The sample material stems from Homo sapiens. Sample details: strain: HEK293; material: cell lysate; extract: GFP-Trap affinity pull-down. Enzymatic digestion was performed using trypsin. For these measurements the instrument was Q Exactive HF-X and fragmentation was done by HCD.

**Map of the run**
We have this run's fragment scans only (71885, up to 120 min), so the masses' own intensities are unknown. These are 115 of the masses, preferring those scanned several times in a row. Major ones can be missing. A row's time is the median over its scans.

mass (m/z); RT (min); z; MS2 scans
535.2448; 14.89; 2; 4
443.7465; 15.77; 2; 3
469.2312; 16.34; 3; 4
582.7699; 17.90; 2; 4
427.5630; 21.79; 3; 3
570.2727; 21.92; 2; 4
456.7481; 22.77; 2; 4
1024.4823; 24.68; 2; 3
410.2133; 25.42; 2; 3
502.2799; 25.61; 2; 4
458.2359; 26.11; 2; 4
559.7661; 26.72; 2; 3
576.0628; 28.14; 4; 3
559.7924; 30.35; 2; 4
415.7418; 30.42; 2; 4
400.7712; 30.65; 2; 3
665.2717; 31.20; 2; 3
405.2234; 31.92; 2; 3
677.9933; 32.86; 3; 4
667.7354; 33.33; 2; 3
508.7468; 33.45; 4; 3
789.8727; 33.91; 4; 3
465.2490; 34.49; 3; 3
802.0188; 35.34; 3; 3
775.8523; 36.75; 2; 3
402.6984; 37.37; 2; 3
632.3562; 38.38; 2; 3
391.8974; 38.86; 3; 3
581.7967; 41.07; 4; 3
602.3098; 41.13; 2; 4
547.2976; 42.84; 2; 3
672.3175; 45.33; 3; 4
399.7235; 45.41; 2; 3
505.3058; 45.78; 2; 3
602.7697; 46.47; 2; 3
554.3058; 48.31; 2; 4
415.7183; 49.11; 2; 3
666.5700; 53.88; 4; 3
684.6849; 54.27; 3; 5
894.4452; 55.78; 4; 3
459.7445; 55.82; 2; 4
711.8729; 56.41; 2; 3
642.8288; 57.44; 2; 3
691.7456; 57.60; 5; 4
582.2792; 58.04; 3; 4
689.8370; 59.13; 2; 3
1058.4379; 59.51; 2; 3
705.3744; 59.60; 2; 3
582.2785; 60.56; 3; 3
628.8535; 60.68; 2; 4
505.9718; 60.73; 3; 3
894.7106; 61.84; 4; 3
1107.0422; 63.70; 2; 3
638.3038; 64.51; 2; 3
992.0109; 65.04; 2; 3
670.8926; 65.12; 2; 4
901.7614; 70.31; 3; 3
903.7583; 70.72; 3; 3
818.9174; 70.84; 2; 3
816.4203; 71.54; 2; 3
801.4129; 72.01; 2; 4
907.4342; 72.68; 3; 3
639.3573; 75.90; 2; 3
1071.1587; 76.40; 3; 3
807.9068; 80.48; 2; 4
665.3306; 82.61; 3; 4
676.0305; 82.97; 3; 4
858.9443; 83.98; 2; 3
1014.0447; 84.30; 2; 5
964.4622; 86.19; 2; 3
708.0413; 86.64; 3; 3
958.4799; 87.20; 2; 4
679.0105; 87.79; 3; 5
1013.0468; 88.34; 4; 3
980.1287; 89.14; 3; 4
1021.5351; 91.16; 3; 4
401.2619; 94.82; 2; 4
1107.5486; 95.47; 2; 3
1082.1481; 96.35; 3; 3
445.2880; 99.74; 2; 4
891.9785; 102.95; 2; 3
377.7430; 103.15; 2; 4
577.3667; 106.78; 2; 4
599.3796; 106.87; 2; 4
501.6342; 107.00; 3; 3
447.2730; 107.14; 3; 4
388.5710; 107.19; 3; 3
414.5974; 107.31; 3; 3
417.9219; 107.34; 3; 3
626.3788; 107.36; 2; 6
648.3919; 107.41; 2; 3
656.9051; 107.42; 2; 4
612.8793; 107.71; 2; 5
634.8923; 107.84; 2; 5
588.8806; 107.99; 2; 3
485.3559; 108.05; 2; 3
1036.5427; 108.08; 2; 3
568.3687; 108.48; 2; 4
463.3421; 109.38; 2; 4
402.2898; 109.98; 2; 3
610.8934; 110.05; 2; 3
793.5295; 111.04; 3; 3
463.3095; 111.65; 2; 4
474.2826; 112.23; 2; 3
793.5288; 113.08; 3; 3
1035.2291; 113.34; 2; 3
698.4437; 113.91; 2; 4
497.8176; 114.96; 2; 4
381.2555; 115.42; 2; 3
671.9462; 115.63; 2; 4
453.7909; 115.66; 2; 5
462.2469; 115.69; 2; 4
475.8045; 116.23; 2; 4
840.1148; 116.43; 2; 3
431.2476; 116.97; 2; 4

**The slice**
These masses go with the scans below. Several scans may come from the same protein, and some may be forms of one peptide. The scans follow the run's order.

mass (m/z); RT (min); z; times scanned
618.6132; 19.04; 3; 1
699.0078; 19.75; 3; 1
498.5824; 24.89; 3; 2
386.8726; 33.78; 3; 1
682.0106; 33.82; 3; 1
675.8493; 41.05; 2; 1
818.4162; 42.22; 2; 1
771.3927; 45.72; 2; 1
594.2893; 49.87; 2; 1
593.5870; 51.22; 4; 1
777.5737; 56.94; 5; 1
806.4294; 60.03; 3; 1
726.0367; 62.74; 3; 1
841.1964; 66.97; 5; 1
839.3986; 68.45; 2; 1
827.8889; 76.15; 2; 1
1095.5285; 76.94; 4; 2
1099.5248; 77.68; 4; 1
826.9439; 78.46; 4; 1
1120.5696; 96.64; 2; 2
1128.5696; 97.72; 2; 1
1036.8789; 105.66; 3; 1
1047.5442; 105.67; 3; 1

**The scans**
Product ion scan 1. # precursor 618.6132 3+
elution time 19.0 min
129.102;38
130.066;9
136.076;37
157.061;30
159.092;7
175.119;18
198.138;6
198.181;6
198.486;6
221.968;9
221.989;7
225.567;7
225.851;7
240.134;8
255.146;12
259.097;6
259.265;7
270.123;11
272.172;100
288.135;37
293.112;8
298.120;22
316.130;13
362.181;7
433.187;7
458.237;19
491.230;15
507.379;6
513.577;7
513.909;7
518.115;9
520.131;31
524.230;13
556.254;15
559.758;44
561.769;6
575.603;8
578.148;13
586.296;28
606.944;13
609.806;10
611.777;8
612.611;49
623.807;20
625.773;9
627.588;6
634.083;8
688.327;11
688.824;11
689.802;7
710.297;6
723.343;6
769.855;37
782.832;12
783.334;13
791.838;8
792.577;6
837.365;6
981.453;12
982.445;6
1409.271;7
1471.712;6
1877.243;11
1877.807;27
Peaks accounted for:
y2: 272.172
precursor-H2O+++: 612.611
y10++: 559.758
imm. Y: 136.076
a2: 288.135
y13++: 769.855
y5: 586.296
b2-H2O: 298.120
y11++: 623.807
y4: 458.237
y1: 175.119
y9++: 491.230
b13-H2O++ isotope: 783.334
b2: 316.130
b13-H2O++: 782.832
y9: 981.453
y2-NH3: 255.146
y12++ isotope: 688.824
y12++: 688.327
b10-H2O++: 625.773
internal YE: 293.112
b13++: 791.838
y14+++: 575.603
b11-H2O++: 689.802
y6++: 362.181
y13+++ isotope: 513.909
y13+++: 513.577
imm. W: 159.092
Rank 1: EWYEKHGNSHQGEPR
Match probability: 99%
Other contenders: nothing close
Source protein: Keratin, type I cytoskeletal 10 (KRT10, P13645) (or a close relative), a common contaminant

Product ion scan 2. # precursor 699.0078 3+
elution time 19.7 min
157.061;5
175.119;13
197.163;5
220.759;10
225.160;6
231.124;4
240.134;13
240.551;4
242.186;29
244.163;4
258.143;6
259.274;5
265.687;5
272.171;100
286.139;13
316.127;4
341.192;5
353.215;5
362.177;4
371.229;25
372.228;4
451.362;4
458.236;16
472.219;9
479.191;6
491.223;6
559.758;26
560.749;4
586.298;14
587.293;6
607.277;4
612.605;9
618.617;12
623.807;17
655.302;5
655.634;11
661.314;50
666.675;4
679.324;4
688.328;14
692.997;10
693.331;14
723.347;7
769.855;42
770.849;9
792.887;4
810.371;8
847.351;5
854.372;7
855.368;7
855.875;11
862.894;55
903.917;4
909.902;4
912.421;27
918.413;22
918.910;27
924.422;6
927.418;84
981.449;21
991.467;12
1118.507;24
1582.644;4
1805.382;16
Compared with scan 1, this peptide measures about 241.18 Da heavier. Recurring here: scan 1's y5, y6++, y9, y9++, y10++, y11++, y12++ and y13++. Moved by the same mass, divided by the ion's charge: that scan's b13++ to 912.421 (b15++ here).
Peaks accounted for:
y2: 272.171
y15++: 927.418
y14++: 862.894
y16+++: 661.314
y13++: 769.855
b2: 242.186
y15-NH3++: 918.910
b15++: 912.421
y10++: 559.758
b3: 371.229
y10: 1118.507
y15-H2O++: 918.413
y9: 981.449
y11++: 623.807
y4: 458.236
precursor-NH3+++: 693.331
y5: 586.298
y12++: 688.328
internal KE-H2O: 240.134
y1: 175.119
y15+++: 618.617
y16++: 991.467
precursor-H2O+++: 692.997
y7: 810.371
y14-NH3++: 854.372
y6: 723.347
internal KE: 258.143
internal EWY: 479.191
y9++: 491.223
b2-NH3: 225.160
y8: 924.422
b3-H2O: 353.215
internal EW: 316.127
y12-H2O++: 679.324
b15-NH3++: 903.917
y6++: 362.177
Rank 1: IKEWYEKHGNSHQGEPR
Match probability: 99%
Other contenders: nothing close
Source protein: Keratin, type I cytoskeletal 10 (KRT10, P13645) (or a close relative), a common contaminant

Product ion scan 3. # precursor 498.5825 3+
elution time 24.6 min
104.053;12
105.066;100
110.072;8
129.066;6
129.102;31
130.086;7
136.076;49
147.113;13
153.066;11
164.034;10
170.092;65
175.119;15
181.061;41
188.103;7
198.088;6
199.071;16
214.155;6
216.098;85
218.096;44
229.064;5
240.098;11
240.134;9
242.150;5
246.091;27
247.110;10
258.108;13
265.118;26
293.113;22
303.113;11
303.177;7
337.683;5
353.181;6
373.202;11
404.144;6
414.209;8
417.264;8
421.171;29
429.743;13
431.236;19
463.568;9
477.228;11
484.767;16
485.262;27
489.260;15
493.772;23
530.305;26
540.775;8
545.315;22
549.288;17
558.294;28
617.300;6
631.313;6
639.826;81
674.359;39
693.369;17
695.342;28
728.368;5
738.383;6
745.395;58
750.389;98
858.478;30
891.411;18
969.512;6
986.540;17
Peaks accounted for:
b2: 216.098
y10++: 639.826
y6: 745.395
imm. Y: 136.076
y5: 674.359
y1-H2O: 129.102
y7: 858.478
internal QYE: 421.171
y11-NH3++: 695.342
y9++: 558.294
y8-NH3++: 485.262
internal YE-CO: 265.118
y8++: 493.772
internal YE: 293.113
y4: 545.315
y8: 986.540
y9-H2O++: 549.288
b2-NH3: 199.071
y8-H2O++: 484.767
y1: 147.113
y7++: 429.743
internal EQ: 258.108
internal EQ-H2O: 240.098
y6++: 373.202
y1-NH3: 130.086
a2: 188.103
y8-NH3: 969.512
y10-NH3++: 631.313
internal QL-CO: 214.155
b2-H2O: 198.088
y5++: 337.683
internal QL: 242.150
y6-NH3: 728.368
Rank 1: SQYEQLAEQNRK
Match probability: 99%
Other contenders: nothing close
Source protein: Keratin, type I cytoskeletal 10 (KRT10, P13645) (or a close relative), a common contaminant
Further peaks fit a co-eluting peptide: NMGYVQQR/2 at m/z 498.24, with y1 175.119, b2 246.091, b3 303.113, y2 303.177, y3 431.236, y4 530.305, y5 693.369, y6 750.389

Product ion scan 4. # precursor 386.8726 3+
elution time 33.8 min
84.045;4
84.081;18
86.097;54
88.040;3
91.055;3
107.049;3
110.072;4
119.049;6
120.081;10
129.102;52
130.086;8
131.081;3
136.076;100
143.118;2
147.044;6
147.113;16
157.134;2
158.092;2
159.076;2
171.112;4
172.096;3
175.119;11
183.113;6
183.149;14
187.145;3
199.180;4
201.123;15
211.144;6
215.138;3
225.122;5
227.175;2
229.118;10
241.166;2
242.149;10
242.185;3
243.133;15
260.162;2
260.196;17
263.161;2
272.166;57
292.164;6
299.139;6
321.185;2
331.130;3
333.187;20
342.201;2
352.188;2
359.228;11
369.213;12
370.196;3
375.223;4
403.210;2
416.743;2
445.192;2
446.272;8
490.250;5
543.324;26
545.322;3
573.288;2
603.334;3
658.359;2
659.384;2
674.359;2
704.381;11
Peaks accounted for:
imm. Y: 136.076
imm. L/I: 86.097
y1-H2O: 129.102
imm. K-NH3: 84.081
y2: 260.196
y1: 147.113
y6: 704.381
y1-NH3: 130.086
a2: 299.139
y4: 490.250
y3: 375.223
imm. D: 88.040
y5: 603.334
y2-H2O: 242.185
internal TIDD: 445.192
y7++: 416.743
Rank 1: YYKTIDDLK
Match probability: 99%
Other contenders: nothing close
Source protein: Keratin, type I cytoskeletal 10 (KRT10, P13645) (or a close relative), a common contaminant

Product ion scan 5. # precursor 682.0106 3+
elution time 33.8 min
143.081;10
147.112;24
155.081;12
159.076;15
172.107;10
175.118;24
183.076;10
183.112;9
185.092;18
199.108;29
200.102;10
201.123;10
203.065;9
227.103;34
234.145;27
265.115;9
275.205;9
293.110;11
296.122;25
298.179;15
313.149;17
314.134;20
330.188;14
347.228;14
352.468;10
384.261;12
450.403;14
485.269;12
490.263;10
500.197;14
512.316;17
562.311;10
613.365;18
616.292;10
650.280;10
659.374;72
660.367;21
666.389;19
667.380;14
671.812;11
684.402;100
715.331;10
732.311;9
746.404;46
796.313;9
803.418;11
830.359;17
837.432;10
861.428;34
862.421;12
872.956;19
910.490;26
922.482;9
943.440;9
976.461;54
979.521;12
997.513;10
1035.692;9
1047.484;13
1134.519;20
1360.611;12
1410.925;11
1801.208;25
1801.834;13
Peaks accounted for:
b7: 684.402
y6: 659.374
y9: 976.461
y7: 746.404
internal PE: 227.103
y8: 861.428
internal PE-CO: 199.108
y2: 234.145
b9: 910.490
internal PES-H2O: 296.122
y1: 147.112
y11: 1134.519
internal PES: 314.134
b7-H2O: 666.389
b6: 613.365
internal SP: 185.092
b5: 512.316
internal PSQ: 313.149
b6-H2O++: 298.179
internal SA: 159.076
internal PESAD: 500.197
y6++: 330.188
y3: 347.228
b7-NH3: 667.380
y10: 1047.484
b4: 384.261
b10-H2O: 979.521
y13: 1360.611
y13-H2O++: 671.812
internal LS: 201.123
y5: 562.311
b10-H2O++: 490.263
b10: 997.513
internal AA: 143.081
internal DS: 203.065
b2-NH3: 183.112
Rank 1: KAALQTAPESADDSPSQLSK
Match probability: 99%
Other contenders: nothing close
Source protein: Forkhead box protein O3 (FOXO3, O43524)

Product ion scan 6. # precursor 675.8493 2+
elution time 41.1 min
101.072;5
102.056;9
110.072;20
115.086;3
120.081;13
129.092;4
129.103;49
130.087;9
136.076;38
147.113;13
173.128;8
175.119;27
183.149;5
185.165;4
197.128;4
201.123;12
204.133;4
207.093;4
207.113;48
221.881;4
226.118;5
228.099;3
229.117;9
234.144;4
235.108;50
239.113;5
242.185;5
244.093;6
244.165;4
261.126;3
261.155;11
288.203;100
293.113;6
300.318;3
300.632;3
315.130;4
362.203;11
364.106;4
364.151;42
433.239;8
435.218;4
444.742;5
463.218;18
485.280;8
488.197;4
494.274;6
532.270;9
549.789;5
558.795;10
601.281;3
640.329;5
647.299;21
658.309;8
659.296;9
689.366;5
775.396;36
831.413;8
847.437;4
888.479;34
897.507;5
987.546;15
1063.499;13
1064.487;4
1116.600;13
Peaks accounted for:
y2: 288.203
b2: 235.108
a2: 207.113
b3: 364.151
imm. Y: 136.076
y6: 775.396
y7: 888.479
y1: 175.119
y5: 647.299
b4: 463.218
y8: 987.546
y9: 1116.600
b9: 1063.499
internal EV-CO: 201.123
y9++: 558.795
imm. E: 102.056
internal EV: 229.117
y4: 532.270
y8-H2O++: 485.280
internal YE: 293.113
y8++: 494.274
y9-H2O++: 549.789
y7++: 444.742
y10++: 640.329
internal LK: 242.185
internal KDED: 488.197
Rank 1: AYEVLKDEDLR
Match probability: 99%
Other contenders: nothing close
Source protein: DnaJ homolog subfamily C member 10 (DNAJC10, Q8IXB1)

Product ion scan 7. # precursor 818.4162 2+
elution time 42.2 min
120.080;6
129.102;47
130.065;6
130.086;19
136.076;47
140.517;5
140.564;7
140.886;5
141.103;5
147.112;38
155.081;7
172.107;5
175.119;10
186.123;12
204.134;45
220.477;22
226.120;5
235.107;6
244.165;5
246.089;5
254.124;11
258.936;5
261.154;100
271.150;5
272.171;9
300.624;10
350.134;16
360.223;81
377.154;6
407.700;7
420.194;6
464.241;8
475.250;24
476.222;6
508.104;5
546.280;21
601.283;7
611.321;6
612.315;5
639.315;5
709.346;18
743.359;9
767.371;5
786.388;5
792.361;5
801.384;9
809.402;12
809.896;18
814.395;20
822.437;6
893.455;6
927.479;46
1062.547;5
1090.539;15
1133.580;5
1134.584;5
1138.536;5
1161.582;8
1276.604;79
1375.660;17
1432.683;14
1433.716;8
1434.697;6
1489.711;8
Peaks accounted for:
y3: 261.154
y4: 360.223
b11: 1276.604
y1-H2O: 129.102
imm. Y: 136.076
b8: 927.479
y2: 204.134
y1: 147.112
y5: 475.250
y6: 546.280
b7: 814.395
y1-NH3: 130.086
y7: 709.346
precursor-NH3++: 809.896
b12: 1375.660
internal YAD: 350.134
b9: 1090.539
b13: 1432.683
precursor-H2O++: 809.402
y2-H2O: 186.123
b2-NH3: 254.124
b6: 743.359
b10: 1161.582
b14: 1489.711
b8++: 464.241
b7++: 407.700
y8: 822.437
internal YA: 235.107
y9: 893.455
b2: 271.150
internal NM: 246.089
a10 isotope: 1134.584
y11: 1138.536
b5: 612.315
a10: 1133.580
a9: 1062.547
Rank 1: NRVQNMALYADVGGK
Match probability: 99%
Other contenders: nothing close
Source protein: Translocon-associated protein subunit delta (SSR4, P51571)

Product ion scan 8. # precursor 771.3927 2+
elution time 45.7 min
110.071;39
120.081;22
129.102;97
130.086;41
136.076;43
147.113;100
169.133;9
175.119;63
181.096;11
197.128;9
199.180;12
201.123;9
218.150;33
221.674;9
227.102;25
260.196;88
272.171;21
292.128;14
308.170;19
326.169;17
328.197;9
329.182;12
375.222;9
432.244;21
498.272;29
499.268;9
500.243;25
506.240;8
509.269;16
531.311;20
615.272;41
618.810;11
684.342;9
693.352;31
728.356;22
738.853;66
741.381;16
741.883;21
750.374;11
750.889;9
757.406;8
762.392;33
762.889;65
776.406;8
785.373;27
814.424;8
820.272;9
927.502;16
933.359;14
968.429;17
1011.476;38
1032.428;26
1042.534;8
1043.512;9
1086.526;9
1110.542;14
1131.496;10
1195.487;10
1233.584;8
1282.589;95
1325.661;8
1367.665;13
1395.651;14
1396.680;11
Peaks accounted for:
y1: 147.113
y1-H2O: 129.102
b12: 1282.589
y2: 260.196
precursor-NH3++: 762.889
b5: 615.272
y1-NH3: 130.086
b9: 1011.476
precursor-H2O++: 762.392
y13++: 693.352
b7: 785.373
internal PE: 227.102
b4: 500.243
b6: 728.356
y4: 432.244
y5: 531.311
internal PEV: 326.169
y9: 927.502
b13: 1395.651
b10: 1110.542
y13-H2O: 1367.665
y13-H2O++: 684.342
y3: 375.222
b9++: 506.240
y8: 814.424
y7: 757.406
y10: 1042.534
Rank 1: REVDDLGPEVGDIK
Match probability: 99%
Other contenders: nothing close
Source protein: ATP-dependent RNA helicase DHX15 (DHX15, O43143)

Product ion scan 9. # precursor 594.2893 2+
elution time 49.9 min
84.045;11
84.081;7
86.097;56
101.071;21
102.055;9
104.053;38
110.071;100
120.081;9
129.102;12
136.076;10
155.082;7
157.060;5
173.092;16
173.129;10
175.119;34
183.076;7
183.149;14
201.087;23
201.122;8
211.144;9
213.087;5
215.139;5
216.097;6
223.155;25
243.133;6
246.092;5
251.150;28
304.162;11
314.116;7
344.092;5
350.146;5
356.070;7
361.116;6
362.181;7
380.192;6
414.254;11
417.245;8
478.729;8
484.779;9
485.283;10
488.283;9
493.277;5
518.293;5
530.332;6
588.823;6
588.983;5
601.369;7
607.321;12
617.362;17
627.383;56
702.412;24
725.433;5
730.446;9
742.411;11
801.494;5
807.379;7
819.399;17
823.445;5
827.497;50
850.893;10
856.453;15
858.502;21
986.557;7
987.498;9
Peaks accounted for:
y5: 627.383
imm. L/I: 86.097
imm. M: 104.053
y1: 175.119
b2: 201.087
a2: 173.092
y7: 856.453
imm. E-H2O: 84.045
y6: 742.411
y2: 304.162
y8: 987.498
a1: 102.055
y3: 417.245
b2-H2O: 183.076
b3-H2O: 314.116
internal MND: 361.116
y4: 530.332
Rank 1: EAMNDPLLER
Match probability: 99%
Other contenders: nothing close
Source protein: ATP-dependent RNA helicase DHX15 (DHX15, O43143)
Further peaks fit a co-eluting peptide: HLEINPDHPIVETLR/3 at m/z 594.99, with b2 251.150, b3 380.192, b4 493.277, y4 518.293, b5 607.321, y5 617.362, y6 730.446, b7 819.399, y7 827.497

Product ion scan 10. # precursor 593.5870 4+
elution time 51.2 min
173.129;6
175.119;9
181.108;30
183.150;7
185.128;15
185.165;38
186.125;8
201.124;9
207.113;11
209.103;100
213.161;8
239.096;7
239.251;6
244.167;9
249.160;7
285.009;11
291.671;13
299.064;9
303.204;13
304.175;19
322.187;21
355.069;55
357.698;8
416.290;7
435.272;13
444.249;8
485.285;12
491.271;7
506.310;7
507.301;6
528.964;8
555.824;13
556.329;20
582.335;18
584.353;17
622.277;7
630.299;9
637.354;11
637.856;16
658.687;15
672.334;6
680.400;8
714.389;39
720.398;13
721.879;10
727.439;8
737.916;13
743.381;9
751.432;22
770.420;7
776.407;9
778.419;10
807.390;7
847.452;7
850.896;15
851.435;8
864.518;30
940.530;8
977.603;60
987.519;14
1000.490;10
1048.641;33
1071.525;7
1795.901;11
Peaks accounted for:
y6: 714.389
a2: 185.165
y17+++: 658.687
y17++: 987.519
y19+++: 720.398
y12++: 721.879
y13++: 778.419
y1: 175.119
y6++: 357.698
b2: 213.161
y7: 851.435
y11++: 672.334
Rank 1: VIGKPAHLIVSLYEHPSINQR
Match probability: 90%
Other contenders: nothing close
Source protein: Kinetochore-associated protein 1 (KNTC1, P50748)

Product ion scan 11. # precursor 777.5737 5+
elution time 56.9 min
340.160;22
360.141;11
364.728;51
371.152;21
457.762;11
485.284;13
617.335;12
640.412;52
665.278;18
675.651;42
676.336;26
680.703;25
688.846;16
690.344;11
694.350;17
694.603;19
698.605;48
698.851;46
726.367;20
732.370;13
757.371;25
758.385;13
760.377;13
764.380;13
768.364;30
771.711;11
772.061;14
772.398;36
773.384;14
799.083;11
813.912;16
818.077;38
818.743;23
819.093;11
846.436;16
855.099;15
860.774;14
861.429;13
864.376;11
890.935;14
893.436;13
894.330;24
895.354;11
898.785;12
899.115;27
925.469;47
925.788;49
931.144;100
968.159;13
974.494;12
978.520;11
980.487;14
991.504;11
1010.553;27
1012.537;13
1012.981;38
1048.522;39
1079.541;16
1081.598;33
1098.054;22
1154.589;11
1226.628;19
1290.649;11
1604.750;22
Peaks accounted for:
y26+++: 931.144
y19++: 1048.522
y23+++: 818.077
y25+++ isotope: 899.115
y14++: 757.371
y20++: 1098.054
internal QPN: 340.160
y23++: 1226.628
internal PMMSFA: 665.278
y13++: 688.846
y15++: 813.912
y9: 846.436
y24+++: 860.774
y20+++: 732.370
y7: 617.335
y25+++: 898.785
y10: 974.494
y22+++: 799.083
y21++: 1154.589
y24++: 1290.649
y18++: 991.504
internal PMM: 360.141
Rank 1: NDPMMSFAAQPNQGSLVNQNLLHHQHQTQGALGGSR
Match probability: 90%
Other contenders: nothing close
Source protein: Forkhead box protein O3 (FOXO3, O43524)

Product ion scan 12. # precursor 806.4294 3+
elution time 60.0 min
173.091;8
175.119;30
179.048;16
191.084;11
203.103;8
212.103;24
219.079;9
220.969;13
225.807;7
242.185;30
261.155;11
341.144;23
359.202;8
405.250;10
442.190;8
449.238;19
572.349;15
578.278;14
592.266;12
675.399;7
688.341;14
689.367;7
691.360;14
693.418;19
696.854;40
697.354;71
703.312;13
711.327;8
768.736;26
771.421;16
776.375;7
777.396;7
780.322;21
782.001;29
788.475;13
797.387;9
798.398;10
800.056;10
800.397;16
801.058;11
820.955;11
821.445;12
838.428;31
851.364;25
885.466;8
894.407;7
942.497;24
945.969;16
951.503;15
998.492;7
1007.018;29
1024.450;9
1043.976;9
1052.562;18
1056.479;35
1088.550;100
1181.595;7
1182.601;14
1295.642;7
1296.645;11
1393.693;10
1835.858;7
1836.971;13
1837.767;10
Peaks accounted for:
y19++: 1088.550
y1: 175.119
b2: 242.185
y18++: 1007.018
y20+++: 768.736
y17++: 942.497
y14++: 771.421
y5: 572.349
y15++: 820.955
b3: 405.250
Rank 1: LKYENEVALRQSVEADINGLR
Match probability: 90%
Other contenders: nothing close
Source protein: Keratin, type I cytoskeletal 10 (KRT10, P13645) (or a close relative), a common contaminant

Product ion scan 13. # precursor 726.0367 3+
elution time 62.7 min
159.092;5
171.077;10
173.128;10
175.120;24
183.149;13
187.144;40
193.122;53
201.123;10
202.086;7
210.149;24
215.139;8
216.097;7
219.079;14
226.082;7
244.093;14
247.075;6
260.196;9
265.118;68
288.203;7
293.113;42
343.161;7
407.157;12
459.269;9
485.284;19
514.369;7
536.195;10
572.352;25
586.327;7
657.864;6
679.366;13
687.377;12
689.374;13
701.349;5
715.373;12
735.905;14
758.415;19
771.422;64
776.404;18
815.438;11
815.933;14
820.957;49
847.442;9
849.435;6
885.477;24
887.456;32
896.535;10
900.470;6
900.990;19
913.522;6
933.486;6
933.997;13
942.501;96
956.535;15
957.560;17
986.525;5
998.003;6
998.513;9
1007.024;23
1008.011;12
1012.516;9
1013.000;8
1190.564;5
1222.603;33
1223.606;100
Relative to scan 12, the neutral mass is about 241.18 Da lighter. The peaks in common include scan 12's y1, y5, y14++, y15++, y17++ and y18++.
Peaks accounted for:
y17++: 942.501
a2: 265.118
y14++: 771.422
y15++: 820.957
b2: 293.113
y8: 887.456
y5: 572.352
y16++: 885.477
y1: 175.120
y18++: 1007.024
y7: 758.415
internal LRQS: 485.284
internal EN: 244.093
y13++: 735.905
y12++: 679.366
y17-NH3++: 933.997
y6: 687.377
b3: 407.157
b4: 536.195
y18-NH3++: 998.513
y4: 459.269
internal QS: 216.097
y2: 288.203
internal NEV: 343.161
internal EN-H2O: 226.082
y17-H2O++: 933.486
y18-H2O++: 998.003
y9: 986.525
Rank 1: YENEVALRQSVEADINGLR
Match probability: 99%
Other contenders: nothing close
Source protein: Keratin, type I cytoskeletal 10 (KRT10, P13645) (or a close relative), a common contaminant

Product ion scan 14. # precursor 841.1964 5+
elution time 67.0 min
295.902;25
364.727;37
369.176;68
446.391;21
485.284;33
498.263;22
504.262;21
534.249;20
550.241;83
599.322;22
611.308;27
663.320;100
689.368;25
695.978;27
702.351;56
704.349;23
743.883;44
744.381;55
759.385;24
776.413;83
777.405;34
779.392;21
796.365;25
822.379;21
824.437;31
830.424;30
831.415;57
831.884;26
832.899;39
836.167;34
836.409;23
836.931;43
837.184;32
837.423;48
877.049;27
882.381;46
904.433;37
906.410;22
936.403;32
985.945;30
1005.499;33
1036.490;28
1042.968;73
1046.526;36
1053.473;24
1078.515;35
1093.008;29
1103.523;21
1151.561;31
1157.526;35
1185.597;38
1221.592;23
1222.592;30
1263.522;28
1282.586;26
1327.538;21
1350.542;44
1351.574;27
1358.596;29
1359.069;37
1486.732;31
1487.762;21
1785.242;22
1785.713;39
Peaks accounted for:
y5: 663.320
y6: 776.413
y4: 550.241
internal PGVD: 369.176
y13++ isotope: 744.381
b23+++: 882.381
y13++: 743.883
y8: 1005.499
y13: 1486.732
y22-H2O++: 1222.592
b24++: 1358.596
b10: 1282.586
y6-NH3: 759.385
y5-CH4SO: 599.322
y14++: 779.392
Rank 1: NHEEEMKDLRNVSTGDVNVEM[+31.9898]NAAPGVDLTQLLNNM[+15.9949]R
Match probability: 20%
Other contenders: NHEEEM[+31.9898]KDLRNVSTGDVNVEMNAAPGVDLTQLLNNM[+15.9949]R, 15%
Source protein: Keratin, type I cytoskeletal 10 (KRT10, P13645) (or a close relative), a common contaminant, if the peptide is right

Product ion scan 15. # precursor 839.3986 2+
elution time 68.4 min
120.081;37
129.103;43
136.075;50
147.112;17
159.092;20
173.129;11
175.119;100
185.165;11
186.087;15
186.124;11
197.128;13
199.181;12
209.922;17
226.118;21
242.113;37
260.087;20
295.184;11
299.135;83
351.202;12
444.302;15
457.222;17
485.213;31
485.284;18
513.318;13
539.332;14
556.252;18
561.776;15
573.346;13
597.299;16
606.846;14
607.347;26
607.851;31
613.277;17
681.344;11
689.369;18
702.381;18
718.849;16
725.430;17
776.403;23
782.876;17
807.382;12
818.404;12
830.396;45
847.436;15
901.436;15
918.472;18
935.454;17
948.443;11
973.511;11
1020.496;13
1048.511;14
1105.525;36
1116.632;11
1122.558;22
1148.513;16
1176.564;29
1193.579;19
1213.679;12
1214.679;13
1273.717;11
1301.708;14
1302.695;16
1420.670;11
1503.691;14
Peaks accounted for:
y1: 175.119
b3: 299.135
precursor-H2O++: 830.396
b2: 242.113
imm. F: 120.081
y9-NH3: 1105.525
b4: 485.213
y10-NH3: 1176.564
y9: 1122.558
imm. W: 159.092
y10: 1193.579
y5: 702.381
b5: 556.252
y7: 918.472
y13++: 782.876
b6: 613.277
a4: 457.222
y12++: 718.849
y10++: 597.299
y3: 444.302
y7-NH3: 901.436
internal QG: 186.087
y9++: 561.776
b13: 1503.691
y8-NH3: 1048.511
y4: 573.346
y11-H2O++: 681.344
Rank 1: [+42.0106]-AQGWAGFSEEELRR
Match probability: 99%
Other contenders: nothing close
Source protein: RAB6-interacting golgin (GORAB, Q5T7V8)

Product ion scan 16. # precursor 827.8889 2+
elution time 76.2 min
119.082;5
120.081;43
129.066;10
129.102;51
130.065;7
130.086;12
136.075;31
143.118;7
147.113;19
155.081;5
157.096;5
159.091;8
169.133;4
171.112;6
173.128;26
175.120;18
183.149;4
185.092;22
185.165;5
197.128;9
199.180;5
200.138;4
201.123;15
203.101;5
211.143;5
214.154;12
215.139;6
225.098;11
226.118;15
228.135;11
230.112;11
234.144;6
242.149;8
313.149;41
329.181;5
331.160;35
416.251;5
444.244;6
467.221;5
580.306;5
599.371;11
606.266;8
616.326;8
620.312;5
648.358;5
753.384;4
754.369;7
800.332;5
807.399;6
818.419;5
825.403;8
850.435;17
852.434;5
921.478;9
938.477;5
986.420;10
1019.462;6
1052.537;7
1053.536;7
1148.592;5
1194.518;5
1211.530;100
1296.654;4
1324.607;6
Peaks accounted for:
y9: 1211.530
b3-H2O: 313.149
b3: 331.160
imm. Y: 136.075
b2-H2O: 185.092
y1: 175.120
y7: 986.420
y9++: 606.266
imm. W: 159.091
y10: 1324.607
b4: 444.244
a4: 416.251
y6: 800.332
y9-NH3: 1194.518
b2: 203.101
Rank 1: TTQIPQWCVEYMR
Match probability: 99%
Other contenders: nothing close
Source protein: ATP-dependent RNA helicase DHX15 (DHX15, O43143)
Further peaks fit a co-eluting peptide: HSLEISSALNMFNIAPHGPDISK/3 at m/z 826.75, with y1 147.113, b2 225.098, y2 234.144, b4 467.221, b5 580.306, y6 616.326, y7 753.384, b7 754.369, b8 825.403, y8 850.435, y9 921.478, b10 1052.537

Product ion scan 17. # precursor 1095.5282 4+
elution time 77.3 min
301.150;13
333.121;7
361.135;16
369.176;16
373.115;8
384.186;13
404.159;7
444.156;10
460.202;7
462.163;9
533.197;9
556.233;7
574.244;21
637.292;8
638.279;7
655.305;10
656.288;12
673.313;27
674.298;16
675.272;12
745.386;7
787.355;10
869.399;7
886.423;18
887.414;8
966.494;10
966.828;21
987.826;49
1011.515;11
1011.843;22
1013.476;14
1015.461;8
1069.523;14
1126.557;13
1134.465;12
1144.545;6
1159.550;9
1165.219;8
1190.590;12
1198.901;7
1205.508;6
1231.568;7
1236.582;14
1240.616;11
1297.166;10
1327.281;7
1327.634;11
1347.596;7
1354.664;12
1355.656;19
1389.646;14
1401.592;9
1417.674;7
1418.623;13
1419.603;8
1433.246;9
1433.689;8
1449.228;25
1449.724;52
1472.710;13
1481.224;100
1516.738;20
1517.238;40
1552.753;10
Peaks accounted for:
y25++: 1481.224
y25+++: 987.826
y26++ isotope: 1517.238
b7: 673.313
y26+++ isotope: 1011.843
b6: 574.244
y26++: 1516.738
b9: 886.423
internal STGD: 361.135
internal PGVD: 369.176
y17++: 1069.523
b14: 1418.623
y25-NH3++: 1472.710
b4-H2O: 384.186
b3: 301.150
y22++: 1354.664
b7-NH3: 656.288
y26+++: 1011.515
y20++: 1240.616
y21++: 1297.166
b7-H2O: 655.305
b8: 787.355
b14-NH3: 1401.592
internal EM[+15.9949]NA: 462.163
y30+++: 1165.219
b10: 1015.461
internal M[+15.9949]NAA: 404.159
b6-H2O: 556.233
b13: 1347.596
y6: 745.386
b9-NH3: 869.399
internal M[+15.9949]NA: 333.121
Rank 1: NVSTGDVNVEM[+15.9949]NAAPGVDLTQLLNNM[+15.9949]RSQYEQLAEQNRK
Match probability: 90%
Other contenders: nothing close
Source protein: Keratin, type I cytoskeletal 10 (KRT10, P13645) (or a close relative), a common contaminant

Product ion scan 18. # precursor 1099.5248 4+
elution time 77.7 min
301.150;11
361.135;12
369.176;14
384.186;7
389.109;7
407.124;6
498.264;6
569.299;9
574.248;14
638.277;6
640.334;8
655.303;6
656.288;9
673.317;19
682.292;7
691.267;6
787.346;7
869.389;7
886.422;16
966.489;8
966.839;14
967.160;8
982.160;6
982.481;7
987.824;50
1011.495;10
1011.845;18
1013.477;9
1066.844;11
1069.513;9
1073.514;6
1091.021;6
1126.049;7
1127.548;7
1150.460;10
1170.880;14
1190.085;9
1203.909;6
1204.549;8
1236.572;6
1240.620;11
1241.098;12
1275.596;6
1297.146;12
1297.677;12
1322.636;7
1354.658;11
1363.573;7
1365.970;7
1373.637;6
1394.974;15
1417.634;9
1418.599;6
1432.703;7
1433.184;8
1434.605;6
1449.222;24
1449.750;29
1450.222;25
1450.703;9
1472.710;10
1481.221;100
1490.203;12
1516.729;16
Peaks accounted for:
y25++: 1481.221
y25+++: 987.824
b7: 673.317
y26++: 1516.729
b9: 886.422
b6: 574.248
internal PGVD: 369.176
internal STGD: 361.135
y21++: 1297.146
y22++: 1354.658
b3: 301.150
y20++: 1240.620
y25-NH3++: 1472.710
y26+++: 1011.495
b7-NH3: 656.288
y17++: 1069.513
y19++: 1190.085
b4-H2O: 384.186
b13: 1363.573
y24++: 1432.703
y29+++: 1127.548
b8: 787.346
y18++: 1126.049
b9-NH3: 869.389
b7-H2O: 655.303
b14: 1434.605
Rank 1: NVSTGDVNVEM[+31.9898]NAAPGVDLTQLLNNM[+15.9949]RSQYEQLAEQNRK
Match probability: 35%
Other contenders: nothing close
Source protein: Keratin, type I cytoskeletal 10 (KRT10, P13645) (or a close relative), a common contaminant, if the peptide is right

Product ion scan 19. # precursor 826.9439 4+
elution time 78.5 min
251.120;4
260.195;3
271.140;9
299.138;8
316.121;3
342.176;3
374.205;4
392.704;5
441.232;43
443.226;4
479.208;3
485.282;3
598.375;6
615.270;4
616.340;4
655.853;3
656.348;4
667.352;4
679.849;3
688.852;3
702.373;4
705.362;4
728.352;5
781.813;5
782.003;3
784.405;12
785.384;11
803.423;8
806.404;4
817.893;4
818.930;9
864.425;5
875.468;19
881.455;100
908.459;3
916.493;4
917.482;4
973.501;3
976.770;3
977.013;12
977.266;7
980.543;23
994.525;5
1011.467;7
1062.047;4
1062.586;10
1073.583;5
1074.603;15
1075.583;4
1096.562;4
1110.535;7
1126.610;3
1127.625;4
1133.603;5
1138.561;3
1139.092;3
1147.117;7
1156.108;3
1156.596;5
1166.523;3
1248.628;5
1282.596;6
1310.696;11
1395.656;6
Compared with scan 8, this peptide measures about 1762.98 Da heavier. Shared peaks include scan 8's b5, b6, b7, b9, b10, b12 and b13.
Peaks accounted for:
y7: 881.455
y7++: 441.232
b18++: 980.543
b16++: 875.468
y6: 784.405
b7: 785.384
b15++: 818.930
b5-H2O++: 299.138
b21-H2O++: 1147.117
b10: 1110.535
b9: 1011.467
b12: 1282.596
b13: 1395.656
b6: 728.352
y8: 994.525
y6++: 392.704
b8-H2O: 864.425
b5: 615.270
internal PLY: 374.205
b17+++: 616.340
b21++: 1156.108
Rank 1: REVDDLGPEVGDIKIIPLYSTLPPQQQQR
Match probability: 99%
Other contenders: nothing close
Source protein: ATP-dependent RNA helicase DHX15 (DHX15, O43143)
Further peaks fit a co-eluting peptide: AAQAPSSFQLLYDLK/2 at m/z 826.44, with y2 260.195, b3 271.140, b4 342.176, y9 1126.610, y11 1310.696

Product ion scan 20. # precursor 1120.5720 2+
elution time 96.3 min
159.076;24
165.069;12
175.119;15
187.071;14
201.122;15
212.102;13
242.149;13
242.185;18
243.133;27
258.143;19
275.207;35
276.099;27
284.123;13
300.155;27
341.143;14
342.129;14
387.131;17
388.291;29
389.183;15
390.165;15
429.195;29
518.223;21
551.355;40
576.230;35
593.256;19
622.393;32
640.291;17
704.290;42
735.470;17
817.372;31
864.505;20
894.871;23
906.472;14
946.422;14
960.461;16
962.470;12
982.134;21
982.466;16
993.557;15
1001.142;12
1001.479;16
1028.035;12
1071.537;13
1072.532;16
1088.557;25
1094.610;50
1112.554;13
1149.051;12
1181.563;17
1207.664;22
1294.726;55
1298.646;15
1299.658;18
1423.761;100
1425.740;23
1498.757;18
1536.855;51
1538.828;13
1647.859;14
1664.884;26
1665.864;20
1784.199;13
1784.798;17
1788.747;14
Peaks accounted for:
y12: 1423.761
y11: 1294.726
y13: 1536.855
y9: 1094.610
b6: 704.290
y4: 551.355
y2: 275.207
b5: 576.230
y5: 622.393
b7: 817.372
b4: 429.195
y3: 388.291
internal LE: 243.133
internal M[+15.9949]Q: 276.099
b3: 300.155
y14: 1664.884
a2: 159.076
internal LEM[+15.9949]Q: 518.223
y7: 864.505
internal LK: 242.185
y6: 735.470
b6-CH4SO: 640.291
y8: 993.557
internal LEM[+15.9949]: 390.165
internal M[+15.9949]QI: 389.183
internal SL: 201.122
y15++: 906.472
y14-NH3: 1647.859
b2: 187.071
b8: 946.422
internal QI: 242.149
y16-NH3++: 962.470
Rank 1: ADLEM[+15.9949]QIESLTEELAYLKK
Match probability: 99%
Other contenders: nothing close
Source protein: Keratin, type I cytoskeletal 10 (KRT10, P13645) (or a close relative), a common contaminant

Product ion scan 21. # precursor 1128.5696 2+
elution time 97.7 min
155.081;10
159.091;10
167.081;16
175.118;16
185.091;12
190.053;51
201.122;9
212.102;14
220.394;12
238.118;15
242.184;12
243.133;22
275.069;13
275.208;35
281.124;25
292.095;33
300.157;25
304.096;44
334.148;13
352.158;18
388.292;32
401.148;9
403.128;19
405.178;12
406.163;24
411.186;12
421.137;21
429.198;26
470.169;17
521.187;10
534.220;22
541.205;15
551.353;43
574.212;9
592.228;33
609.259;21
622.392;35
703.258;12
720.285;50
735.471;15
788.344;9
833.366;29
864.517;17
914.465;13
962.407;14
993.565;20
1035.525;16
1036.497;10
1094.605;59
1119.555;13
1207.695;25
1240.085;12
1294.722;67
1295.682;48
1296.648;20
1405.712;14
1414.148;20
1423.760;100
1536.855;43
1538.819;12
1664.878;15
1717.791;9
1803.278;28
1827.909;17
Against scan 20, this peptide measures about 16.00 Da heavier. The peaks in common include scan 20's y6, y7, y8, y9, y11, y12, y13 and y14. Shifted by that mass, divided by the ion's charge: that scan's b5 to 592.228, b6 to 720.285, b7 to 833.366, b8 to 962.407, y15++ to 914.465.
Peaks accounted for:
y12: 1423.760
y11: 1294.722
y9: 1094.605
b6: 720.285
y4: 551.353
y13: 1536.855
y2: 275.208
y5: 622.392
b5: 592.228
internal M[+31.9898]Q: 292.095
y3: 388.292
b7: 833.366
b4: 429.198
y10: 1207.695
b3: 300.157
internal LEM[+31.9898]: 406.163
internal LE: 243.133
internal LEM[+31.9898]Q: 534.220
internal EM[+31.9898]Q: 421.137
y8: 993.565
internal EM[+31.9898]Q-H2O: 403.128
y7: 864.517
y15: 1827.909
y17++: 1035.525
y6: 735.471
y14: 1664.878
b8: 962.407
precursor-H2O++: 1119.555
y15++: 914.465
internal LK: 242.184
b4-H2O: 411.186
b6-NH3: 703.258
internal M[+31.9898]QI: 405.178
internal DLEM[+31.9898]: 521.187
internal SL: 201.122
b5-H2O: 574.212
Rank 1: ADLEM[+31.9898]QIESLTEELAYLKK
Match probability: 90%
Other contenders: nothing close
Source protein: Keratin, type I cytoskeletal 10 (KRT10, P13645) (or a close relative), a common contaminant

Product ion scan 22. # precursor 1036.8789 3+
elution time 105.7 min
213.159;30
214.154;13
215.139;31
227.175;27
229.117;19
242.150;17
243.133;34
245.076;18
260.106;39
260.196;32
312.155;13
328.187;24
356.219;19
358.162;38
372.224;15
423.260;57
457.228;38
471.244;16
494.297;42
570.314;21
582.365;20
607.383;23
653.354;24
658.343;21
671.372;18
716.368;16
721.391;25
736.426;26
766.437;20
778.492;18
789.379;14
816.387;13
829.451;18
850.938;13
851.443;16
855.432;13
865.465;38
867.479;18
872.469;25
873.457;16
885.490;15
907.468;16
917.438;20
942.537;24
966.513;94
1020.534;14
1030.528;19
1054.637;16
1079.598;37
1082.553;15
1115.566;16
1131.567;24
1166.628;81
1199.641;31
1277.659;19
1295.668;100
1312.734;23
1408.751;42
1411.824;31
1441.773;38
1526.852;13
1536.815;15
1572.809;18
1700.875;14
Peaks accounted for:
y11: 1295.668
y8: 966.513
y10: 1166.628
y3: 423.260
y12: 1408.751
y4: 494.297
internal MQ: 260.106
internal LDE: 358.162
y7: 865.465
b13: 1441.773
b4: 457.228
y9: 1079.598
internal EL: 243.133
y2: 260.196
b11: 1199.641
internal LT: 215.139
b2: 213.159
y6: 736.426
b13++: 721.391
b3: 328.187
b6-H2O: 653.354
b12: 1312.734
y5: 607.383
b5: 570.314
b7-H2O: 766.437
y11-H2O: 1277.659
internal LD: 229.117
b8-H2O: 867.479
b14: 1572.809
internal DE: 245.076
internal QI: 242.150
internal LDEL: 471.244
b15++ isotope: 851.443
y13: 1536.815
b8: 885.490
b15: 1700.875
internal QI-CO: 214.154
b15++: 850.938
Rank 1: VLDELTLTKADLEMQIESLTEELAYLK
Match probability: 99%
Other contenders: nothing close
Source protein: Keratin, type I cytoskeletal 10 (KRT10, P13645) (or a close relative), a common contaminant

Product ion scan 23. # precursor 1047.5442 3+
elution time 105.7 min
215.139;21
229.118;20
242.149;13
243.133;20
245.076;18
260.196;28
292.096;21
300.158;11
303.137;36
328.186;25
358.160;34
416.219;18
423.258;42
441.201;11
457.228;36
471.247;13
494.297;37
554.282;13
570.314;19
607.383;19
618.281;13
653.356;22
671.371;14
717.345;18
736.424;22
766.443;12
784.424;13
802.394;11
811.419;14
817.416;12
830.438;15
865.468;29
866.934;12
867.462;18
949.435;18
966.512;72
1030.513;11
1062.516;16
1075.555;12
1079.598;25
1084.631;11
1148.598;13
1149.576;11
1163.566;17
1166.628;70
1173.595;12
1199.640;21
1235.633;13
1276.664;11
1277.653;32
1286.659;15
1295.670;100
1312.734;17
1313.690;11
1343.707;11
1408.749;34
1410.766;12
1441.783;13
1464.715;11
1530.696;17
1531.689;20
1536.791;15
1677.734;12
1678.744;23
Relative to scan 22, the neutral mass is about 32.00 Da heavier. The peaks in common include scan 22's y5, y6, y7, y8, y9, y10, y11 and y12. Moved by the same mass, divided by the ion's charge: scan 22's b15++ to 866.934.
Peaks accounted for:
y11: 1295.670
y8: 966.512
y10: 1166.628
y3: 423.258
y4: 494.297
b4: 457.228
internal LDE: 358.160
y12: 1408.749
y11-H2O: 1277.653
y7: 865.468
y2: 260.196
y9: 1079.598
b3: 328.186
y6: 736.424
b6-H2O: 653.356
internal M[+31.9898]Q: 292.096
internal LT: 215.139
b11: 1199.640
internal LD: 229.118
internal EL: 243.133
y5: 607.383
b5: 570.314
internal DE: 245.076
b12: 1312.734
b13: 1441.783
internal LDEL: 471.247
internal QI: 242.149
y21++: 1235.633
b15++: 866.934
b7-H2O: 766.443
y25++: 1464.715
b10: 1084.631
Rank 1: VLDELTLTKADLEM[+31.9898]QIESLTEELAYLK
Match probability: 90%
Other contenders: nothing close
Source protein: Keratin, type I cytoskeletal 10 (KRT10, P13645) (or a close relative), a common contaminant

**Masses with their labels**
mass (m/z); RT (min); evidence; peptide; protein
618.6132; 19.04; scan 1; EWYEKHGNSHQGEPR; KRT10 (or a close relative), a contaminant
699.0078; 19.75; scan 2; IKEWYEKHGNSHQGEPR; KRT10 (or a close relative), a contaminant
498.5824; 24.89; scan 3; SQYEQLAEQNRK; KRT10 (or a close relative), a contaminant
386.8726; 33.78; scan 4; YYKTIDDLK; KRT10 (or a close relative), a contaminant
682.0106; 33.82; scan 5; KAALQTAPESADDSPSQLSK; FOXO3
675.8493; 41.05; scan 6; AYEVLKDEDLR; DNAJC10
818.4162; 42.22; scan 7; NRVQNMALYADVGGK; SSR4
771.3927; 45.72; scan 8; REVDDLGPEVGDIK; DHX15
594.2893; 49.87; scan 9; EAMNDPLLER; DHX15
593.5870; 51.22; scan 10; VIGKPAHLIVSLYEHPSINQR; KNTC1
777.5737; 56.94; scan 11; NDPMMSFAAQPNQGSLVNQNLLHHQHQTQGALGGSR; FOXO3
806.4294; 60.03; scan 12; LKYENEVALRQSVEADINGLR; KRT10 (or a close relative), a contaminant
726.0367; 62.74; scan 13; YENEVALRQSVEADINGLR; KRT10 (or a close relative), a contaminant
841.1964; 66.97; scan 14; NHEEEMKDLRNVSTGDVNVEM[+31.9898]NAAPGVDLTQLLNNM[+15.9949]R (only a guess); KRT10 (or a close relative), a contaminant, if the peptide is right
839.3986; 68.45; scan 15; [+42.0106]-AQGWAGFSEEELRR; GORAB
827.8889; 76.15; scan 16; TTQIPQWCVEYMR; DHX15
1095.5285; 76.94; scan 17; NVSTGDVNVEM[+15.9949]NAAPGVDLTQLLNNM[+15.9949]RSQYEQLAEQNRK; KRT10 (or a close relative), a contaminant
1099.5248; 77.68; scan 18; NVSTGDVNVEM[+31.9898]NAAPGVDLTQLLNNM[+15.9949]RSQYEQLAEQNRK (only a guess); KRT10 (or a close relative), a contaminant, if the peptide is right
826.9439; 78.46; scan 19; REVDDLGPEVGDIKIIPLYSTLPPQQQQR; DHX15
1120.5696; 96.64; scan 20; ADLEM[+15.9949]QIESLTEELAYLKK; KRT10 (or a close relative), a contaminant
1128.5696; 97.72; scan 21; ADLEM[+31.9898]QIESLTEELAYLKK; KRT10 (or a close relative), a contaminant
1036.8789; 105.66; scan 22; VLDELTLTKADLEMQIESLTEELAYLK; KRT10 (or a close relative), a contaminant
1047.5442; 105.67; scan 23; VLDELTLTKADLEM[+31.9898]QIESLTEELAYLK; KRT10 (or a close relative), a contaminant

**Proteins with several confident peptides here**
- Scans 1, 2, 3, 4, 12, 13, 17, 20, 21, 22 and 23: 9 peptides of Keratin, type I cytoskeletal 10 (KRT10, P13645), a common contaminant. These scans cover residues 178-194, 199-207, 236-256, 258-285 and 296-334 of its 584 residues. Scans 14 and 18 may belong here too.
- Scans 5 and 11: 2 peptides of Forkhead box protein O3 (FOXO3, O43524). These scans cover residues 271-290 and 513-548 of its 673 residues.
- Scans 8, 9, 16 and 19: 4 peptides of ATP-dependent RNA helicase DHX15 (DHX15, O43143). These scans cover residues 167-179, 244-253 and 371-399 of its 795 residues.